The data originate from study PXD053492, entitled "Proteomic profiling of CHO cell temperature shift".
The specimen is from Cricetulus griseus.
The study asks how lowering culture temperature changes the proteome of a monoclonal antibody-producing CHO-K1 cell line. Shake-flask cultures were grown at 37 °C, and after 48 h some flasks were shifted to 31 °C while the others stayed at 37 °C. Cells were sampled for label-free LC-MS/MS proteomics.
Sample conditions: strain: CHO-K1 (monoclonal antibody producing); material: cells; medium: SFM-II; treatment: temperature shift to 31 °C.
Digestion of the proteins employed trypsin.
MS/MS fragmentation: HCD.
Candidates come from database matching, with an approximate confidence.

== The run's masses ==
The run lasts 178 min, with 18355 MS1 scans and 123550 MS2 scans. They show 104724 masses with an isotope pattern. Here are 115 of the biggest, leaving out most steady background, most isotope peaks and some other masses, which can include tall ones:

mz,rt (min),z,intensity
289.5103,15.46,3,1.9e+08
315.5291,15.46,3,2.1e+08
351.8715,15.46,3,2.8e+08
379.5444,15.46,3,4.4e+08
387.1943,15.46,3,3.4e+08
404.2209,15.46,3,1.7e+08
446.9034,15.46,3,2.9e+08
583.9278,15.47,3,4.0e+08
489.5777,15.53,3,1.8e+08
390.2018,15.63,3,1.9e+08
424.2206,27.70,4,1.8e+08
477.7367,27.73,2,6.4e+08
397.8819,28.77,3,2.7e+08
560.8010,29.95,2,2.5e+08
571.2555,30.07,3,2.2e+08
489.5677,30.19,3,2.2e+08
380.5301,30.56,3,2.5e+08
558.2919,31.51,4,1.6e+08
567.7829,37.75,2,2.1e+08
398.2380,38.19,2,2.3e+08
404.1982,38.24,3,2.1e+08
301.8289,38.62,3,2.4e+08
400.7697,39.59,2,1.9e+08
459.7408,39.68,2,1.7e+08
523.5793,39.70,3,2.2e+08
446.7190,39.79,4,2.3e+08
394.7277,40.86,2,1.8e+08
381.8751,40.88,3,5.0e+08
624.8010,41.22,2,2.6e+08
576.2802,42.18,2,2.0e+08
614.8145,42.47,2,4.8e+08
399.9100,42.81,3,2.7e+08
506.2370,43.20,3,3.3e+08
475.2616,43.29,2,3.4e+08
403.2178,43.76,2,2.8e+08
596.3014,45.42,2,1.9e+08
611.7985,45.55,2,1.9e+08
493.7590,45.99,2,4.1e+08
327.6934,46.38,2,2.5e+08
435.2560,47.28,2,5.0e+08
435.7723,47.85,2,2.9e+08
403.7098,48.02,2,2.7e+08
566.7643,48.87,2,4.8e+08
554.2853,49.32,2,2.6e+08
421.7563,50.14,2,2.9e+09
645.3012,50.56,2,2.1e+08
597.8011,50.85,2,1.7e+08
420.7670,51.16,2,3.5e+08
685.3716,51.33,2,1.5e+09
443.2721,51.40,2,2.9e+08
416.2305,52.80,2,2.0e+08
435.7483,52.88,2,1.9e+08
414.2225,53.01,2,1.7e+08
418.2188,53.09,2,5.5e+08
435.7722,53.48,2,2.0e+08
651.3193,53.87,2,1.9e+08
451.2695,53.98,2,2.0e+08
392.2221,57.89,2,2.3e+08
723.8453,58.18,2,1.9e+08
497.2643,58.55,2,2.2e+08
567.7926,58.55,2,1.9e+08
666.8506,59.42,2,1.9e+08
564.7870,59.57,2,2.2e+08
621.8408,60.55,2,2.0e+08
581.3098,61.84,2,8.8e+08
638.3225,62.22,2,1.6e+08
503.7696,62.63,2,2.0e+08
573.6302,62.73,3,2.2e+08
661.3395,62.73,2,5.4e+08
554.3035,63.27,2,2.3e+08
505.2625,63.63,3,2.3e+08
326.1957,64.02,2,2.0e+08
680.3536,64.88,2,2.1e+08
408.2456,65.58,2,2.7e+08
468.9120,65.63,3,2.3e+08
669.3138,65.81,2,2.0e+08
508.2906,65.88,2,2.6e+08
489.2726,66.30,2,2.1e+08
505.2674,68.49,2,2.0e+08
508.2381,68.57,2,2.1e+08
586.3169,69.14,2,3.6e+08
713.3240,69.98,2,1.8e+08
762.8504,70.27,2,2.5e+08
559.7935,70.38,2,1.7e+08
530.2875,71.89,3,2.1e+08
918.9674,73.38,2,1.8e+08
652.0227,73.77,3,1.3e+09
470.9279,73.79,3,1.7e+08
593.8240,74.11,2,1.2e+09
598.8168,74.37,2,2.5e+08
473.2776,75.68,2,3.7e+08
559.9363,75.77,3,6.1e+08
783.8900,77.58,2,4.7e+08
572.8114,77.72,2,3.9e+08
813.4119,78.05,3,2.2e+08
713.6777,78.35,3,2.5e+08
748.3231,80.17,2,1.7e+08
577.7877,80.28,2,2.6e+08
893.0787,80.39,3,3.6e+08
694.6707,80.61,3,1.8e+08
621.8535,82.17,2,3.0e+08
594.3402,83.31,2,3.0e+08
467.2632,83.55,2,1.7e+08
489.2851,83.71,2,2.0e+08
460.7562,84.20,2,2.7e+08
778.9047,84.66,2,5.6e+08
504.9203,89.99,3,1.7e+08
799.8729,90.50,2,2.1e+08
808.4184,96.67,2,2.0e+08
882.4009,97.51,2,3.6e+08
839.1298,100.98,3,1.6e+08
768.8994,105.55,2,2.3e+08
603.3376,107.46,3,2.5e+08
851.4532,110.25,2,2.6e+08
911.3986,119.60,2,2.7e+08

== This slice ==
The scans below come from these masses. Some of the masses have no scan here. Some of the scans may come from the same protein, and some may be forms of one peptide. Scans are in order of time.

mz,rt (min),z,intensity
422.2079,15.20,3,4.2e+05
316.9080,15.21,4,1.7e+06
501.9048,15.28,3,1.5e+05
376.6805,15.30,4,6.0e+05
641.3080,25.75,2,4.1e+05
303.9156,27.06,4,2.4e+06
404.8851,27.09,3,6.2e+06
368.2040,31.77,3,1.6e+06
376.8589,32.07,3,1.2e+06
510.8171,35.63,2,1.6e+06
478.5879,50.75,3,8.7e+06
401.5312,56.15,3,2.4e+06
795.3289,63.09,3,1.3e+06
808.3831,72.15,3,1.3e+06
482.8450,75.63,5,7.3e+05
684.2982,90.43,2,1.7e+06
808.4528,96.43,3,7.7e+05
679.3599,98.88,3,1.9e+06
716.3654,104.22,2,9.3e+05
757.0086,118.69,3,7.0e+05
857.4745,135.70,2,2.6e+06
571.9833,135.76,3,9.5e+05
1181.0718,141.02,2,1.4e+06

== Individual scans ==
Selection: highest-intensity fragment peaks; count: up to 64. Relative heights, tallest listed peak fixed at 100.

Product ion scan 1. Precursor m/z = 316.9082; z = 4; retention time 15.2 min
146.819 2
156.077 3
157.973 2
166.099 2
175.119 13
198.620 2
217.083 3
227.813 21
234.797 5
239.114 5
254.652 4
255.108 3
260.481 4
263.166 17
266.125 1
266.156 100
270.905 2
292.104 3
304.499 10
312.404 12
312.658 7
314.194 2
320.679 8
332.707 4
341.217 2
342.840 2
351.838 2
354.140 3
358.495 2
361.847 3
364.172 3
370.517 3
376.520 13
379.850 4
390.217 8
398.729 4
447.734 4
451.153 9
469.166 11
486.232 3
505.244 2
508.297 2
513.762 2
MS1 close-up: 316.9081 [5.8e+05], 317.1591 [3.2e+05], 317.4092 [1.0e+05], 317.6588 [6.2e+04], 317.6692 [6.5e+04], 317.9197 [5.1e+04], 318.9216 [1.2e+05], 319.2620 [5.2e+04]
Best match: HTDDDRPPRR
P(correct): 99%
Also possible: none found
Fragment assignments: {"y1": 175.119, "internal TD": 217.083, "y5(3+)": 227.813, "b2": 239.114, "y4-17(2+)": 254.652, "y4(2+)": 263.166, "y6(3+)": 266.156, "y7(3+)": 304.499, "parent-18(4+)": 312.404, "parent-18(4+)+i": 312.658, "y2-17": 314.194, "y5-17(2+)": 332.707, "y5(2+)": 341.217, "y8(3+)": 342.840, "b3": 354.140, "b9(3+)": 364.172, "y9(3+)": 376.520, "y6-17(2+)": 390.217, "y6(2+)": 398.729, "y7-17(2+)": 447.734, "b4-18": 451.153, "b4": 469.166, "y8-17(2+)": 505.244, "y4-17": 508.297, "y8(2+)": 513.762}

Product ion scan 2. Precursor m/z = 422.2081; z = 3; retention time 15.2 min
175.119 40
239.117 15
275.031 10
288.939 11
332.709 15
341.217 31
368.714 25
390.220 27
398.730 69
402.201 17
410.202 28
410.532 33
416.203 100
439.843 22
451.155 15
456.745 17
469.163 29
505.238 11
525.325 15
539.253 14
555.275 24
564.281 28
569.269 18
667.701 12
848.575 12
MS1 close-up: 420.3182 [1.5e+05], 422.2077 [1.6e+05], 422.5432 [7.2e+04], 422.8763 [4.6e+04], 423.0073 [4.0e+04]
The same neutral mass as scan 1, at another charge and at about the same time. Shared peaks include scan 1's b2, b4, y1, y5(2+) and y6(2+).
Best match: HTDDDRPPRR
P(correct): 99%
Also possible: none found
Fragment assignments: {"y1": 175.119, "b2": 239.117, "y5(2+)": 341.217, "y6-17(2+)": 390.220, "y6(2+)": 398.730, "parent-18(3+)": 416.203, "b4-18": 451.155, "b4": 469.163, "y8-17(2+)": 505.238, "y4": 525.325, "y9-18(2+)": 555.275, "y9(2+)": 564.281}

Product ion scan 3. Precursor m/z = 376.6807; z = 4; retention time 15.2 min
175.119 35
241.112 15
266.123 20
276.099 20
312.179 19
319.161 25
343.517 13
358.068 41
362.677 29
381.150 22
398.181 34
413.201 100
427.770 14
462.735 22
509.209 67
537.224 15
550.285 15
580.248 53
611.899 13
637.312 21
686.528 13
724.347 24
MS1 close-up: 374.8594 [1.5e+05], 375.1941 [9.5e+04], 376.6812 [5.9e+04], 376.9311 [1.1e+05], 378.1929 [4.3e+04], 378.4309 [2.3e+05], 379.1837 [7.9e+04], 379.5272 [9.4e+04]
Best match: HQDQAVTSSTHHR
P(correct): 99%
Also possible: none found
Fragment assignments: {"y1": 175.119, "b2": 266.123, "y2": 312.179, "y5(2+)": 319.161, "y6(2+)": 362.677, "b3": 381.150, "b11(3+)": 398.181, "y7(2+)": 413.201, "y8(2+)": 462.735, "b4": 509.209, "y4": 550.285, "b5": 580.248, "y5": 637.312, "y6": 724.347}

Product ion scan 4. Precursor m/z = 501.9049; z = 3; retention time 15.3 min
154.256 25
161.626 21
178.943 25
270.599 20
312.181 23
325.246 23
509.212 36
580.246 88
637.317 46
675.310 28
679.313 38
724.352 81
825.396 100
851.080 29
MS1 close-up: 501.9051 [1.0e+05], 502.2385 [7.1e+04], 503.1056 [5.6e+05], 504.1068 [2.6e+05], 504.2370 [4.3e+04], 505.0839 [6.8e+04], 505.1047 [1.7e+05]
Same neutral mass as scan 3, in a different charge state and at about the same time. Recurring here: that scan's b4, b5, y2, y5 and y6.
Best match: HQDQAVTSSTHHR
P(correct): 99%
Also possible: none found
Fragment assignments: {"y2": 312.181, "b4": 509.212, "b5": 580.246, "y5": 637.317, "y12-17(2+)": 675.310, "b6": 679.313, "y6": 724.352, "y7": 825.396}

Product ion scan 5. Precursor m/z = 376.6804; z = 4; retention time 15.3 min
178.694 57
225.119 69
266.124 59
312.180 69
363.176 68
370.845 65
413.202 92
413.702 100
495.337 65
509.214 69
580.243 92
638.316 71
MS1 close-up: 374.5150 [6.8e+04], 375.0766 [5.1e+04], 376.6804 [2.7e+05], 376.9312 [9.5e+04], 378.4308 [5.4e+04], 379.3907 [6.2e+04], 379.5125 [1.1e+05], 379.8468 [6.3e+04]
The same neutral mass as scan 4, at another charge and at about the same time. Shared peaks include scan 4's b4, b5 and y2.
Best match: HQDQAVTSSTHHR
P(correct): 99%
Also possible: none found
Fragment assignments: {"y3(2+)": 225.119, "b2": 266.124, "y2": 312.180, "y7(2+)": 413.202, "b4": 509.214, "b5": 580.243}

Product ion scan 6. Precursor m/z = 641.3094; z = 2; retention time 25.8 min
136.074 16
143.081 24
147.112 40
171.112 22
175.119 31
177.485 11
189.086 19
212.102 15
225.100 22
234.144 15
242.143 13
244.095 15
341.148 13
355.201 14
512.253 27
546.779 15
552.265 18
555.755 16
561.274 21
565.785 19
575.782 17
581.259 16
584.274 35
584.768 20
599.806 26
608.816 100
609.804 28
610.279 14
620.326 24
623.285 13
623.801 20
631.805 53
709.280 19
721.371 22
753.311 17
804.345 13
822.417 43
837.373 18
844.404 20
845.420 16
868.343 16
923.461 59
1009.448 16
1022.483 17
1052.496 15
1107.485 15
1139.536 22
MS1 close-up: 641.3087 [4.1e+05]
Best match: AASETTTSEGLSK
P(correct): 99%
Also possible: none found
Fragment assignments: {"b2": 143.081, "y1": 147.112, "b3-18": 212.102, "y2": 234.144, "b4-18": 341.148, "y11-18(2+)": 561.274, "y6": 620.326, "y7": 721.371, "y8": 822.417, "y9": 923.461, "y10": 1052.496, "y11": 1139.536}

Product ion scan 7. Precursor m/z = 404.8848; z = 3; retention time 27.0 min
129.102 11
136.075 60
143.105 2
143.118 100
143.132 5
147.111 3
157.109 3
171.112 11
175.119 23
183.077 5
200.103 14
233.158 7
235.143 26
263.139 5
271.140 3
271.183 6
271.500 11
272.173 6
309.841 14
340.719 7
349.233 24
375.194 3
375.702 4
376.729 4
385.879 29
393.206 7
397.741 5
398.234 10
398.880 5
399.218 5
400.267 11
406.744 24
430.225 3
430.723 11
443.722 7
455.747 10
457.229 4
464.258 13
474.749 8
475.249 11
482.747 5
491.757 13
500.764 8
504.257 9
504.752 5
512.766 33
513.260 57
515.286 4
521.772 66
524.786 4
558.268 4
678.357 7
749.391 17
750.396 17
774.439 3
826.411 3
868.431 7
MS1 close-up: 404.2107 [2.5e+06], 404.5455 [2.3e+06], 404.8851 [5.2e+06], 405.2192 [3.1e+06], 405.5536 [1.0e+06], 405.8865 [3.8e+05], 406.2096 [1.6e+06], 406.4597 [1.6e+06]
Best match: GLDDDRPLRR
P(correct): 99%
Also possible: none found
Fragment assignments: {"a2": 143.118, "y1-18": 157.109, "b2": 171.112, "y1": 175.119, "y4(2+)": 271.183, "y7(3+)": 309.841, "y5-17(2+)": 340.719, "y5(2+)": 349.233, "y9(3+)": 385.879, "y6-18(2+)": 397.741, "y6-17(2+)": 398.234, "parent-18(3+)": 398.880, "parent-18(3+)+i": 399.218, "y6(2+)": 406.744, "y7-17(2+)": 455.747, "y7(2+)": 464.258, "y8-18(2+)": 512.766, "y8-17(2+)": 513.260, "y8(2+)": 521.772}

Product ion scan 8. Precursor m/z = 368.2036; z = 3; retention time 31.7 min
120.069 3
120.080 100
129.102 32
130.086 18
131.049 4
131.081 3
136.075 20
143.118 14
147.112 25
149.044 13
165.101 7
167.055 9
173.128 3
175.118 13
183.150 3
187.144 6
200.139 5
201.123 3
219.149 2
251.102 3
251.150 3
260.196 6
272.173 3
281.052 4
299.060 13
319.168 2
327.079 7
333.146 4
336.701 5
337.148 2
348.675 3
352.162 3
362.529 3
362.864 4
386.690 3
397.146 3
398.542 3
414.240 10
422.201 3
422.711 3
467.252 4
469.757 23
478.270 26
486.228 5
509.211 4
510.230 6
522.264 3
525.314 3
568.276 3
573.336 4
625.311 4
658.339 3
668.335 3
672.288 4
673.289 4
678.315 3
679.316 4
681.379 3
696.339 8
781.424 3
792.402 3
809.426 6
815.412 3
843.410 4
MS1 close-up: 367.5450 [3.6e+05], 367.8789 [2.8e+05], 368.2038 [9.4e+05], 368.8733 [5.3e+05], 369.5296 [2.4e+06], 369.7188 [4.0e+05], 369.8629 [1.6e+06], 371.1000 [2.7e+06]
Best match: FQRPENALK
P(correct): 99%
Also possible: none found
Fragment assignments: {"imm F": 120.080, "y1-18": 129.102, "y1-17": 130.086, "y1": 147.112, "y2": 260.196, "parent-17(3+)": 362.529, "b6(2+)": 386.690, "y7(2+)": 414.240, "y8-17(2+)": 469.757, "y8(2+)": 478.270, "a7": 815.412, "b7": 843.410}

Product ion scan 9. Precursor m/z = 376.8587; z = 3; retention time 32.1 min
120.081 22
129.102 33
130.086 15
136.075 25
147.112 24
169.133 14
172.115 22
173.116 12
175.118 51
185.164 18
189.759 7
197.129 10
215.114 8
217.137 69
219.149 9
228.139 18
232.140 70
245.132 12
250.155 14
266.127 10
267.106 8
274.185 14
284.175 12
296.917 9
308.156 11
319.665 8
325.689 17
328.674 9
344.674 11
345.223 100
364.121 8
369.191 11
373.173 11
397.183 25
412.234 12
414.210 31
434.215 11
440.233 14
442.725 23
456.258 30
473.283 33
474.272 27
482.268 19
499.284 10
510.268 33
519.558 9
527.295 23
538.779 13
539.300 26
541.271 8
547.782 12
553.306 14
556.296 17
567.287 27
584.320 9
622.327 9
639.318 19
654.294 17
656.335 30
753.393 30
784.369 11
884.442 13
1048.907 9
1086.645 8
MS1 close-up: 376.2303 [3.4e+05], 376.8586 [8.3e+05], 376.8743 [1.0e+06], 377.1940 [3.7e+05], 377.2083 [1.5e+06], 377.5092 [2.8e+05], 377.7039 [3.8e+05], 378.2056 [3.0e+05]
Best match: MIMNNIQHK
P(correct): 98%
Also possible: none found
Fragment assignments: {"y1-18": 129.102, "y1-17": 130.086, "y1": 147.112, "a2": 217.137, "b2": 245.132, "y2": 284.175, "y3": 412.234, "y7-17(2+)": 434.215, "y7(2+)": 442.725, "y5-17": 622.327, "y6": 753.393, "y7": 884.442}
Probably mixed in: QRELEQLGR (3+), giving y1 175.118, y2 232.140, y3 345.223, b3 414.210, y4 473.283, b4 527.295, b5 656.335

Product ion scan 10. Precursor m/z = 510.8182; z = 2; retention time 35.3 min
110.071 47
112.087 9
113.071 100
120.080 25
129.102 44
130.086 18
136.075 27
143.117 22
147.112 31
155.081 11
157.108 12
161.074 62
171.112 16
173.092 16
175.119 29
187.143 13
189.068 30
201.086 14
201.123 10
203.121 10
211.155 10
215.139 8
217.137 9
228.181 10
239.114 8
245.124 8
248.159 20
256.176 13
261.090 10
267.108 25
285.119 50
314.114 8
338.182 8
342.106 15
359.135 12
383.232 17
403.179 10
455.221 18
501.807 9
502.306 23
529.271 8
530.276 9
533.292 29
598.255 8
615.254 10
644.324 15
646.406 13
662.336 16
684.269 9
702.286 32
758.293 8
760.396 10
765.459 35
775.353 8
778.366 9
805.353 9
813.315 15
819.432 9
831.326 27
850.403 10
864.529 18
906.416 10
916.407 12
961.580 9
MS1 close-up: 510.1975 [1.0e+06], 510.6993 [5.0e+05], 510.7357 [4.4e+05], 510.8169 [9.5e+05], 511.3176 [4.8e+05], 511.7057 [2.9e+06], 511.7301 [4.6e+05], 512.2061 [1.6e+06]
Best match: RVPPPVLSR
P(correct): 90%
Also possible: none found
Fragment assignments: {"imm R-17": 112.087, "y1-18": 157.108, "y1": 175.119, "a2": 228.181, "y2-17": 245.124, "b2": 256.176, "y7(2+)": 383.232, "parent-18(2+)": 501.807, "parent-17(2+)": 502.306, "b6": 646.406, "y7": 765.459, "y8": 864.529}

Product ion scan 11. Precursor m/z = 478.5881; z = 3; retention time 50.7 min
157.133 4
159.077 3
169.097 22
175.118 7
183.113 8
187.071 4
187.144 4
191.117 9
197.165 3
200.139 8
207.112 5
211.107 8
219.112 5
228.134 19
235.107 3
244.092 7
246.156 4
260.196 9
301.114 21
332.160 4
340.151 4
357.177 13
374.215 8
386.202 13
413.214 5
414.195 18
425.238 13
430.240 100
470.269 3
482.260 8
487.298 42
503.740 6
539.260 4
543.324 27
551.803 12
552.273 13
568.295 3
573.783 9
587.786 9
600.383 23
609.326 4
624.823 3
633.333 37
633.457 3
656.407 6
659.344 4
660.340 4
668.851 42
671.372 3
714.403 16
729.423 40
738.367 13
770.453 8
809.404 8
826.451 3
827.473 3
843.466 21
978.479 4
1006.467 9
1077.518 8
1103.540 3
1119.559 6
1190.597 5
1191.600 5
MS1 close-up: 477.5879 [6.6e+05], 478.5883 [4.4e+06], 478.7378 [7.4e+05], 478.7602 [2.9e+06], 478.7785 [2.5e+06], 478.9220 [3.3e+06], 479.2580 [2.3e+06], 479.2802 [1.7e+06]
Best match: PAYFQRPENALK
P(correct): 99%
Also possible: none found
Fragment assignments: {"b2": 169.097, "y2": 260.196, "b3": 332.160, "y9(2+)": 551.803, "b9(2+)": 552.273, "b10(2+)": 587.786, "y10-17(2+)": 624.823, "y10(2+)": 633.333, "y11-17(2+)": 660.340, "y11(2+)": 668.851, "y6": 671.372, "y7": 827.473}
Probably mixed in: LNEILQAR (2+), giving y1 175.118, b2 228.134, y2 246.156, b3 357.177, y3 374.215, y4 487.298, y5 600.383, y6 729.423, y7 843.466

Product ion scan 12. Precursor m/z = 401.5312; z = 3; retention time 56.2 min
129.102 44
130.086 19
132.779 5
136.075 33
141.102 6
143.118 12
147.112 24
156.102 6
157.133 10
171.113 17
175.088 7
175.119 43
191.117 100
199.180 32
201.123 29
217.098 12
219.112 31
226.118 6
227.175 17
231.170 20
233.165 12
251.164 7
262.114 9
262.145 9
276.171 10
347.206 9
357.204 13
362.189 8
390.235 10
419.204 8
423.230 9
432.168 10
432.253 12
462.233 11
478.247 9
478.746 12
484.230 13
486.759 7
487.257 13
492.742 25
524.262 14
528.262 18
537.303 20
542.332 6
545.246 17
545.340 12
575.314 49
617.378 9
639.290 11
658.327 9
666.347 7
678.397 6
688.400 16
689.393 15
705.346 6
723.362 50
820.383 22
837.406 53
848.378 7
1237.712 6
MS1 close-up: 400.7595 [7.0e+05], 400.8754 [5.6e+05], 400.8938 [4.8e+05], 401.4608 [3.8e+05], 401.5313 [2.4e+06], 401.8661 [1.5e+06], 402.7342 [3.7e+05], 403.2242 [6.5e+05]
Best match: FAFNGEFKDK
P(correct): 99%
Also possible: none found
Fragment assignments: {"y1-18": 129.102, "y1-17": 130.086, "y1": 147.112, "a2": 191.117, "b2": 219.112, "y2": 262.145, "internal FK": 276.171, "y6(2+)": 362.189, "y3": 390.235, "y7(2+)": 419.204, "internal GEFK": 462.233, "y8-17(2+)": 484.230, "y8(2+)": 492.742, "y9(2+)": 528.262, "y4": 537.303, "y5": 666.347, "y6-18": 705.346, "y6": 723.362, "y7-17": 820.383, "y7": 837.406}

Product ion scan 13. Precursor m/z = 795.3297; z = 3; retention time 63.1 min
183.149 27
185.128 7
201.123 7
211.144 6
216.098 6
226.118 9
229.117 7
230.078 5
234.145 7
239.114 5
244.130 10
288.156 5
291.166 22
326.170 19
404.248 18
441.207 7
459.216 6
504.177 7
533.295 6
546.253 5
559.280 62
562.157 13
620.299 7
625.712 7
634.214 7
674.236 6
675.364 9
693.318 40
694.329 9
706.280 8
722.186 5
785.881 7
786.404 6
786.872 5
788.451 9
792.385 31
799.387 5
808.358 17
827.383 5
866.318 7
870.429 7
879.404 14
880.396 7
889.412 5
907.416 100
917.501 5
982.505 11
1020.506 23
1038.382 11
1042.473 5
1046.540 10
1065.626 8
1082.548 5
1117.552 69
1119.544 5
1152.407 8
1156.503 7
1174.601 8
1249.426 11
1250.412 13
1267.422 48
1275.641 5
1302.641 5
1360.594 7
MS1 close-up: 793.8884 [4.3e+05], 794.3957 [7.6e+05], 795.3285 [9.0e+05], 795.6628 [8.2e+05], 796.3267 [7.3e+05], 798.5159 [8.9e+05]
Best match: DKNTSC(+57.02)C(+57.02)GDNDPIDVC(+57.02)EIGSK
P(correct): 99%
Also possible: none found
Fragment assignments: {"internal PI-28": 183.149, "internal PI": 211.144, "internal NT": 216.098, "b2-18": 226.118, "internal DN": 230.078, "y2": 234.145, "b2": 244.130, "y3": 291.166, "internal DPI": 326.170, "y4": 404.248, "b4-18": 441.207, "b4": 459.216, "internal DVC(+57.02)E": 504.177, "y5": 533.295, "b5": 546.253, "y10(2+)": 559.280, "b11-17(2+)": 625.712, "b11(2+)": 634.214, "b12-17(2+)": 674.236, "y6": 693.318, "b6": 706.280, "y7": 792.385, "b7": 866.318, "y8-18": 889.412, "y8": 907.416, "y9": 1020.506, "y10": 1117.552, "b10": 1152.407, "b11-18": 1249.426, "b11-17": 1250.412, "b11": 1267.422}
Probably mixed in: VEGFNYAGMGNSTNK (2+), giving b2 229.117, y6 620.299, y8 808.358, y11 1156.503, y13 1360.594

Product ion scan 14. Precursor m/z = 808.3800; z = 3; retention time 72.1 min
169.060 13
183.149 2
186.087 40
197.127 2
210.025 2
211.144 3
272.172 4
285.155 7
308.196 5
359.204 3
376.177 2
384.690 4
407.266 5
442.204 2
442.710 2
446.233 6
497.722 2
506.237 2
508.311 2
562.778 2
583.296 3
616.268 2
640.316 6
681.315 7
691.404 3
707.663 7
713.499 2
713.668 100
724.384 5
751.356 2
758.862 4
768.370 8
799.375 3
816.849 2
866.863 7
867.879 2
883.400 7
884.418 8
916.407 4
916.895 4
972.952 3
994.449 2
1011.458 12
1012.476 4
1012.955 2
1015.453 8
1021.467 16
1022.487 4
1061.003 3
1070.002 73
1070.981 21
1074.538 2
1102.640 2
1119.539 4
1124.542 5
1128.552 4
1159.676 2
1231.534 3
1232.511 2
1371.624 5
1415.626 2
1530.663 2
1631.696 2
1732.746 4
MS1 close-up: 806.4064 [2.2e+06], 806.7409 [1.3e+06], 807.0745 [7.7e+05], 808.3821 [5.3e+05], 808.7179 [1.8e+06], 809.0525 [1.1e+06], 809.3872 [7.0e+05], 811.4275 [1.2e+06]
Best match: GQVPPLVTTDC(+57.02)MIQDQGHSSPR
P(correct): 99%
Also possible: none found
Fragment assignments: {"b2-17": 169.060, "internal PL-28": 183.149, "b2": 186.087, "internal VP": 197.127, "internal PL": 211.144, "y2": 272.172, "b3": 285.155, "internal PPL": 308.196, "y3": 359.204, "y7-17(2+)": 376.177, "y7(2+)": 384.690, "internal VPPL": 407.266, "y8(2+)": 442.204, "y4": 446.233, "y9-17(2+)": 497.722, "y9(2+)": 506.237, "internal PPLVT": 508.311, "y10(2+)": 562.778, "y5": 583.296, "y6": 640.316, "b7": 691.404, "y19(3+)": 713.668, "y7-17": 751.356, "y7": 768.370, "y15(2+)": 866.863, "y8": 883.400, "y16(2+)": 916.407, "y17(2+)": 972.952, "y9-17": 994.449, "y9": 1011.458, "y18-18(2+)": 1012.476, "y18-17(2+)": 1012.955, "y18(2+)": 1021.467, "y19-18(2+)": 1061.003, "y19(2+)": 1070.002, "y20(2+)": 1119.539, "y10": 1124.542, "y12": 1415.626, "y13": 1530.663, "y14": 1631.696, "y15": 1732.746}

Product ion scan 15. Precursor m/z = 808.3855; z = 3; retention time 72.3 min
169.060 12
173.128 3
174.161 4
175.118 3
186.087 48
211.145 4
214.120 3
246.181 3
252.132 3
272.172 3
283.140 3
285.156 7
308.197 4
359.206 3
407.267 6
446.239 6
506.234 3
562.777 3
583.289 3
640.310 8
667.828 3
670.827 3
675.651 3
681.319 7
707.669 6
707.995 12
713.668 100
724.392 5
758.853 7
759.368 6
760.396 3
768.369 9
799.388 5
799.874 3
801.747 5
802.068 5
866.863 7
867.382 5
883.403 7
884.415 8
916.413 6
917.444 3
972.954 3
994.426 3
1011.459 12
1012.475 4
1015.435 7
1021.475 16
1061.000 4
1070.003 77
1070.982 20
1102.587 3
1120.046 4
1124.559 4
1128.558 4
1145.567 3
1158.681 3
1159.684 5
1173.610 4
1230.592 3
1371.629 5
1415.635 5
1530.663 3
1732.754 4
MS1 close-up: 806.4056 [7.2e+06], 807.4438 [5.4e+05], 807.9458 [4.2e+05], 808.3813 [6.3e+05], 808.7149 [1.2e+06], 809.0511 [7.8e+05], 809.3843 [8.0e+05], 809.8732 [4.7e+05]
Same precursor as scan 14 and at about the same time. Recurring here: scan 14's y13, y15, y15(2+), y16(2+), y17(2+), y18(2+), y19(2+) and y19(3+).
Best match: GQVPPLVTTDC(+57.02)MIQDQGHSSPR
P(correct): 99%
Also possible: none found
Fragment assignments: {"b2-17": 169.060, "y1": 175.118, "b2": 186.087, "internal PL": 211.145, "y2": 272.172, "y5-18(2+)": 283.140, "b3": 285.156, "internal PPL": 308.197, "y3": 359.206, "internal VPPL": 407.267, "y4": 446.239, "y9(2+)": 506.234, "y10(2+)": 562.777, "y5": 583.289, "y6": 640.310, "y19(3+)": 713.668, "y7": 768.369, "y15(2+)": 866.863, "y8": 883.403, "y16(2+)": 916.413, "y17(2+)": 972.954, "y9-17": 994.426, "y9": 1011.459, "y18-18(2+)": 1012.475, "y18(2+)": 1021.475, "y19-18(2+)": 1061.000, "y19(2+)": 1070.003, "y10": 1124.559, "y12": 1415.635, "y13": 1530.663, "y15": 1732.754}

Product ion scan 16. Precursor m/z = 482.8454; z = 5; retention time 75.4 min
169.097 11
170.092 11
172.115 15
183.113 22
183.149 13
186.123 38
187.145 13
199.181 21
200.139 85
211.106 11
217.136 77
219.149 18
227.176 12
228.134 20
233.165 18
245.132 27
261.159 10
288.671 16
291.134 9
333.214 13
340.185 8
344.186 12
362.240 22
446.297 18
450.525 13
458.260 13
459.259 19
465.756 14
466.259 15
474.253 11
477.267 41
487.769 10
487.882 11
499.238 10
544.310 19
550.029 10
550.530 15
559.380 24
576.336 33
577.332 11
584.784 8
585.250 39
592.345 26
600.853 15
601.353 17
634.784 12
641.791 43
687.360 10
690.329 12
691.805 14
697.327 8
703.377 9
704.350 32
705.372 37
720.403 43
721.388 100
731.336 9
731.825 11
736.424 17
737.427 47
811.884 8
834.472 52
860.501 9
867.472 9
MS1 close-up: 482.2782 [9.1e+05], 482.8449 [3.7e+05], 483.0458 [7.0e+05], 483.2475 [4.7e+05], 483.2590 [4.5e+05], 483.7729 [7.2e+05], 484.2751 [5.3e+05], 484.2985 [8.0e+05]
Best match: NVDGHYISPFHDIPLEVDSKK
P(correct): 90%
Also possible: none found
Fragment assignments: {"a2": 186.123, "y5(2+)": 288.671, "y6-18(2+)": 344.186, "y3": 362.240, "y8(2+)": 458.260, "y4-18": 459.259, "y4": 477.267, "b13(3+)": 499.238, "y5": 576.336, "y6-18": 687.360, "b12(2+)": 691.805, "y6": 705.372}

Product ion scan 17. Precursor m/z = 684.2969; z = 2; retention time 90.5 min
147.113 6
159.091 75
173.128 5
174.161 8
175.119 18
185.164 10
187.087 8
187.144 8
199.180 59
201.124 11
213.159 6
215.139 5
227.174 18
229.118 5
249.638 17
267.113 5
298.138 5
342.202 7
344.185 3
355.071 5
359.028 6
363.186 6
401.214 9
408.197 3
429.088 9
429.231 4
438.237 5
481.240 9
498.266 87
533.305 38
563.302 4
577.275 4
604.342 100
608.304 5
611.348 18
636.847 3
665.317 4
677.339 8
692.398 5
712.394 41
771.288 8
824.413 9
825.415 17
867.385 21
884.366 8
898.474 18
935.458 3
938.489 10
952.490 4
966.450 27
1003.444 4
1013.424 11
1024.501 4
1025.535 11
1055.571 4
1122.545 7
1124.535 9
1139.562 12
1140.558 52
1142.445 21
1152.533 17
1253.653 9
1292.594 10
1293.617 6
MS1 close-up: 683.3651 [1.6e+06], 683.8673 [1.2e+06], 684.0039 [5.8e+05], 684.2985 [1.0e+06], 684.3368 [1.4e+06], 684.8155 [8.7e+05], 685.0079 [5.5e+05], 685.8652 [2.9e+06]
Best match: no peptide assigned
Part of the spectrum fits: LVEEHGSDVWWTLPPER (3+), giving y1 175.119, b2 213.159, b3 342.202, y3 401.214, y4 498.266, b5 608.304, y5 611.348, y6 712.394, b8 867.385, y7 898.474, b9 966.450, b10 1152.533

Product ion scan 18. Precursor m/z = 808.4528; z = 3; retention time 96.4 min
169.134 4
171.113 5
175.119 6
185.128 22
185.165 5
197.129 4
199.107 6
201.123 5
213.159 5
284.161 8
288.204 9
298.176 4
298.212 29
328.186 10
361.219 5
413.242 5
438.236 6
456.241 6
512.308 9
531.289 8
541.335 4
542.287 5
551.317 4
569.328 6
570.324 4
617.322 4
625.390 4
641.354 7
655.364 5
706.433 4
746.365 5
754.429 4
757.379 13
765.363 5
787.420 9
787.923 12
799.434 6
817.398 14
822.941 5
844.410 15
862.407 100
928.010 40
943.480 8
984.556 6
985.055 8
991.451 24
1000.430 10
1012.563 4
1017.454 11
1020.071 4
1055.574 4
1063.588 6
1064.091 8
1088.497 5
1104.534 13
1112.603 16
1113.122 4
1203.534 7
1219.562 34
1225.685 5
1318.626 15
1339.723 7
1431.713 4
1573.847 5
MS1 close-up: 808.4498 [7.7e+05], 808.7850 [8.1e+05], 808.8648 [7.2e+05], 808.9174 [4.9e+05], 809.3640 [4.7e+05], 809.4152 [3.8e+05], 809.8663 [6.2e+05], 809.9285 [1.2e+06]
Best match: TPVSALPLAPNHLGGGPIVLGAESR
P(correct): 90%
Also possible: none found
Fragment assignments: {"a2": 171.113, "y1": 175.119, "b2": 199.107, "internal PVS": 284.161, "b3": 298.176, "b5-18": 438.236, "b5": 456.241, "a6": 541.335, "b6-18": 551.317, "b6": 569.328, "y16(2+)": 787.420, "y16(2+)+i": 787.923, "y17(2+)": 822.941, "y19(2+)": 928.010, "y20(2+)": 984.556, "y20(2+)+i": 985.055, "y21(2+)": 1020.071, "y11": 1055.574, "y22(2+)": 1063.588, "y22(2+)+i": 1064.091, "y12": 1112.603, "y23(2+)": 1113.122, "y13": 1225.685, "y16": 1573.847}
Probably mixed in: AILVDLEPGTMDSVR (2+), giving b2 185.128, b3 298.212, y3 361.219, b5 512.308, b6 625.390, b7 754.429, y8 862.407, y9 991.451, y10 1104.534, y11 1219.562, y12 1318.626, y13 1431.713

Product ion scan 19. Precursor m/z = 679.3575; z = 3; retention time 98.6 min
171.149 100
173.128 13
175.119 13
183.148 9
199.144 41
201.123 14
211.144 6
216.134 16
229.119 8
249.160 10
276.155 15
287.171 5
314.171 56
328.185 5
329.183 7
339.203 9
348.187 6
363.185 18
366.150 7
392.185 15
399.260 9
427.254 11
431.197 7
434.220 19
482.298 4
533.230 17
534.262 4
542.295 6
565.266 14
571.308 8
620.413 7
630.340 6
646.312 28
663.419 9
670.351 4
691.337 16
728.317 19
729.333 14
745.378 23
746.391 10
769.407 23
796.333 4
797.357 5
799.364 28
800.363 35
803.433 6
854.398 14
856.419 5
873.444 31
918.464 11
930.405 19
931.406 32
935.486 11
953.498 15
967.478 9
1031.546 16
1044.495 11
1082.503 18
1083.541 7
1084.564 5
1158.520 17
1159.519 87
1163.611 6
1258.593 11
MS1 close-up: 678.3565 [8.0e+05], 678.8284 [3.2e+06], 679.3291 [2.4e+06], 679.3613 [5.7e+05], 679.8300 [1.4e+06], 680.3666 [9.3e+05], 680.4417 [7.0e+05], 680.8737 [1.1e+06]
Best match: KLDPDSIPSPIQVIENDR
P(correct): 90%
Also possible: none found
Fragment assignments: {"y1": 175.119, "b3-18": 339.203, "y4": 533.230, "y9(2+)": 542.295, "y5": 646.312, "y6": 745.378, "b7": 769.407, "y7-17": 856.419, "y7": 873.444, "b9-18": 935.486, "b9": 953.498, "b11": 1163.611}
Probably mixed in: VVDLMAYMASKE (2+), giving b2 199.144, y2 276.155, b3 314.171, y3 363.185, b4 427.254, y4 434.220, y5 565.266, y7 799.364, y8 930.405, y10 1158.520

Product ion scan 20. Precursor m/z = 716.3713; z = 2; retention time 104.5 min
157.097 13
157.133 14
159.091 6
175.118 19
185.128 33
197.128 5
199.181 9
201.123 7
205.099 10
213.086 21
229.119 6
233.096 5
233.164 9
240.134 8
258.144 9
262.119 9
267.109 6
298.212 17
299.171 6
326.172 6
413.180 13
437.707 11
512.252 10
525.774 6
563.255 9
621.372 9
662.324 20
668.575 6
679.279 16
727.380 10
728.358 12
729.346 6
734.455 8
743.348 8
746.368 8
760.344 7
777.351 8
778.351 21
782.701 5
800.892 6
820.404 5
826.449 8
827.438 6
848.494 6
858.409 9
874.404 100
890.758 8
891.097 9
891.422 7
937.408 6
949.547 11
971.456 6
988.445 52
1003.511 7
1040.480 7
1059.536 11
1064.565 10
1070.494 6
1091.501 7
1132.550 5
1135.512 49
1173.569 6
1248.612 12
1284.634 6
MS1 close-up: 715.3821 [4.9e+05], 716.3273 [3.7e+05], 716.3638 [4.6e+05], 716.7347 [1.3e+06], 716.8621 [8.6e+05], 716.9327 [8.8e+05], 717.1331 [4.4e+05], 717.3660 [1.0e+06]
Best match: FGYDTNLFTVVR
P(correct): 90%
Also possible: none found
Fragment assignments: {"y1": 175.118, "b2": 205.099, "y5": 621.372, "y6": 734.455, "y7": 848.494, "y8": 949.547, "y9": 1064.565, "y11": 1284.634}
Probably mixed in: LALFNPDVSWDR (2+), giving b2 185.128, b3 298.212, y4 563.255, y5 662.324, y6 777.351, y7 874.404, y8 988.445, y9 1135.512

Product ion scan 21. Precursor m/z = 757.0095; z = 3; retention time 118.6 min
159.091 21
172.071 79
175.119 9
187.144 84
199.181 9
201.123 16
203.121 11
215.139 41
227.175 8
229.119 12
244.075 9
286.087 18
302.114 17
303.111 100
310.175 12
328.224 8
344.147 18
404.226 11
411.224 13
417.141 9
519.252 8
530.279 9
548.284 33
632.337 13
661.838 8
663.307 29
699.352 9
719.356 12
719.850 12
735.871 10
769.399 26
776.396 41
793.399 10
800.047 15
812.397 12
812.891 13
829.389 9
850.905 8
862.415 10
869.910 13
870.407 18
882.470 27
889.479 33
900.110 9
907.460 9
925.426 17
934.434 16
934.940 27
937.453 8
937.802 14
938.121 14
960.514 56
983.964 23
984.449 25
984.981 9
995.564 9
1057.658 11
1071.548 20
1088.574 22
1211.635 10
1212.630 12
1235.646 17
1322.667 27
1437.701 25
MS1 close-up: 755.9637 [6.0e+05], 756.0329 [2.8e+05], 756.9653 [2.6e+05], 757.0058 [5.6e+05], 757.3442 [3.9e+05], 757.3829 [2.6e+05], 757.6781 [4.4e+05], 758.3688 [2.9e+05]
Best match: NGMVEDWDSFQAILDHTYK
P(correct): 99%
Also possible: none found
Fragment assignments: {"imm W": 159.091, "b2": 172.071, "internal IL-28": 199.181, "internal VE-28": 201.123, "internal IL": 227.175, "internal VE": 229.119, "b3-17": 286.087, "internal DW": 302.114, "b3": 303.111, "y2": 310.175, "internal VED": 344.147, "y3": 411.224, "internal DWD": 417.141, "y4-18": 530.279, "y4": 548.284, "y11(2+)": 661.838, "y5": 663.307, "y12(2+)": 719.356, "y6": 776.396, "y13(2+)": 812.397, "y13(2+)+i": 812.891, "y14(2+)": 869.910, "y14(2+)+i": 870.407, "y7": 889.479, "y15-18(2+)": 925.426, "y15(2+)": 934.434, "y15(2+)+i": 934.940, "y8": 960.514, "y16(2+)": 983.964, "y9-17": 1071.548, "y9": 1088.574, "y10": 1235.646, "y11": 1322.667, "y12": 1437.701}

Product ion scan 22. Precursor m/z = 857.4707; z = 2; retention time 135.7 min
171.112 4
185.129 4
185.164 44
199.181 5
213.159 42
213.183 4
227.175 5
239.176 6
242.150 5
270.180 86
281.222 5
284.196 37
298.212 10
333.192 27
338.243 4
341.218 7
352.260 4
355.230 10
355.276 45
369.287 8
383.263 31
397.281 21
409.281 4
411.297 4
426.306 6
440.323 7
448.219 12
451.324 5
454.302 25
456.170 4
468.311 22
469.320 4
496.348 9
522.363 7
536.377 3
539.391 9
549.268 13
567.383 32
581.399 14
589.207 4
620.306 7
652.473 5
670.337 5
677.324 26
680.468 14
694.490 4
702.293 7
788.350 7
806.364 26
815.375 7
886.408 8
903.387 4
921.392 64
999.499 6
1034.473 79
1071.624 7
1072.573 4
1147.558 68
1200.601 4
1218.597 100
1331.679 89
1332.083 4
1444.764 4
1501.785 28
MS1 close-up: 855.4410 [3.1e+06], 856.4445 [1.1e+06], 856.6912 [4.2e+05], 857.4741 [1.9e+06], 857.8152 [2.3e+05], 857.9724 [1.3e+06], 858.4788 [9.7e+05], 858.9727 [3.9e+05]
Best match: VLGILALIDEGATDWK
P(correct): 99%
Also possible: none found
Fragment assignments: {"internal LG": 171.112, "internal LA": 185.129, "a2": 185.164, "internal IL-28": 199.181, "b2": 213.159, "internal IL": 227.175, "b3": 270.180, "internal LGI": 284.196, "internal ILA": 298.212, "y2": 333.192, "b4": 383.263, "internal LGIL": 397.281, "internal ILAL": 411.297, "y3": 448.219, "b5": 496.348, "a6": 539.391, "y4": 549.268, "b6": 567.383, "y5": 620.306, "a7": 652.473, "y6": 677.324, "b7": 680.468, "y7-18": 788.350, "y7": 806.364, "y8-18": 903.387, "y8": 921.392, "y9": 1034.473, "y10": 1147.558, "y11": 1218.597, "y12": 1331.679, "y13": 1444.764, "y14": 1501.785}

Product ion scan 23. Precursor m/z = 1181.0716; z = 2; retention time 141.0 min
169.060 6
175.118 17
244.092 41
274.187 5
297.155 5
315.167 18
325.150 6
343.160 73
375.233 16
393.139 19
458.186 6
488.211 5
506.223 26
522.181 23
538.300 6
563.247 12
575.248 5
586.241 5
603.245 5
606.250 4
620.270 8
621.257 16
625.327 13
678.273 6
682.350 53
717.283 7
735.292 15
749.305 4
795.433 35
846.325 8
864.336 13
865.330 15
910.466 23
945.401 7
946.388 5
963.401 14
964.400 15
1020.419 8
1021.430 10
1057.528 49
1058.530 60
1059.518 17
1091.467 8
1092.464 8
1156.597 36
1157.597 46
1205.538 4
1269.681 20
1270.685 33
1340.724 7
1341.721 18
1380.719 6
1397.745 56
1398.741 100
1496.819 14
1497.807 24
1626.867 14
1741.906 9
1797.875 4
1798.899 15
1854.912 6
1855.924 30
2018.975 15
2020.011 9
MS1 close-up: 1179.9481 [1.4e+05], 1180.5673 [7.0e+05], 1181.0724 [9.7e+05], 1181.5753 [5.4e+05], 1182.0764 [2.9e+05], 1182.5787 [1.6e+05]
Best match: (+43.01)-SGGVYGGDEVGALVFDIGSYTVR
P(correct): 50%
Also possible: another sequence or form (prob. 50%)
Fragment assignments: {"y1": 175.118, "y2": 274.187, "y3": 375.233, "internal YGGD": 393.139, "y4": 538.300, "b7-18": 603.245, "b7": 621.257, "y5": 625.327, "y6": 682.350, "y7": 795.433, "b9": 865.330, "y8": 910.466, "b10-18": 946.388, "b10": 964.400, "b11": 1021.430, "y9": 1057.528, "y9+i": 1058.530, "b12": 1092.464, "y10": 1156.597, "y10+i": 1157.597, "b13": 1205.538, "y11": 1269.681, "y12": 1340.724, "y13-17": 1380.719, "y13": 1397.745, "y14": 1496.819, "y17": 1797.875, "y18": 1854.912}

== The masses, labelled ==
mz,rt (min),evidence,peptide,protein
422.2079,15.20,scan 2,HTDDDRPPRR,Eif3a
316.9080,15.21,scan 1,HTDDDRPPRR,Eif3a
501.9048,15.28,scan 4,HQDQAVTSSTHHR,Cep170
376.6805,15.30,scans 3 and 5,HQDQAVTSSTHHR,Cep170
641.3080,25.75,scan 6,AASETTTSEGLSK,KAT8 regulatory NSL complex subunit 1 (A0A8C2LV63)
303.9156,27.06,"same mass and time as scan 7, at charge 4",GLDDDRPLRR,Eif3a
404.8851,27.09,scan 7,GLDDDRPLRR,Eif3a
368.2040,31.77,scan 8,FQRPENALK,Eif3a
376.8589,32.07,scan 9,MIMNNIQHK,Sec24d
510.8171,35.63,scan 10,RVPPPVLSR,Eif3a
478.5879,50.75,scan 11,PAYFQRPENALK,Eif3a
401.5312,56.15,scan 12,FAFNGEFKDK,inorganic diphosphatase (A0A8C2M1F1)
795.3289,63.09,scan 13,DKNTSC(+57.02)C(+57.02)GDNDPIDVC(+57.02)EIGSK,inorganic diphosphatase (A0A8C2M1F1)
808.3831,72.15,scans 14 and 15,GQVPPLVTTDC(+57.02)MIQDQGHSSPR,Sec24d
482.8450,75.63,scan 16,NVDGHYISPFHDIPLEVDSKK,inorganic diphosphatase (A0A8C2M1F1)
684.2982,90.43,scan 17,unlabelled,-
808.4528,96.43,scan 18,TPVSALPLAPNHLGGGPIVLGAESR,Stx5
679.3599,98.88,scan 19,KLDPDSIPSPIQVIENDR,Sec24d
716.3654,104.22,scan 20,FGYDTNLFTVVR,Cep170
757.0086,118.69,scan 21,NGMVEDWDSFQAILDHTYK,Actl6a
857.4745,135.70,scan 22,VLGILALIDEGATDWK,inorganic diphosphatase (A0A8C2M1F1)
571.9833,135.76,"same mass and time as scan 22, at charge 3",VLGILALIDEGATDWK,inorganic diphosphatase (A0A8C2M1F1)
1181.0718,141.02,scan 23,(+43.01)-SGGVYGGDEVGALVFDIGSYTVR (uncertain),"Actl6a, if the peptide is right"

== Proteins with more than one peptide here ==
- Scans 1, 2, 7, 8, 10 and 11: 5 peptides of Eukaryotic translation initiation factor 3 subunit A (Eif3a, A0A8C2LEX6). These scans cover residues 2-13, 1011-1030 and 1312-1320 of its 1361 residues.
- Scans 3, 4, 5 and 20: 2 peptides of Centrosomal protein of 170 kDa (Cep170, A0A9J7G2T9). These scans cover residues 89-100 and 416-428 of its 1586 residues.
- Scans 9, 14, 15 and 19: 3 peptides of Protein transport protein Sec24D isoform X2 (Sec24d, A0A9J7FAJ7). These scans cover residues 244-261, 275-296 and 958-966 of its 1018 residues.
- Scans 12, 13, 16 and 22: 4 peptides of inorganic diphosphatase (LOC100756805, A0A8C2M1F1). These scans cover residues 49-69, 151-171, 183-198 and 247-256 of its 329 residues.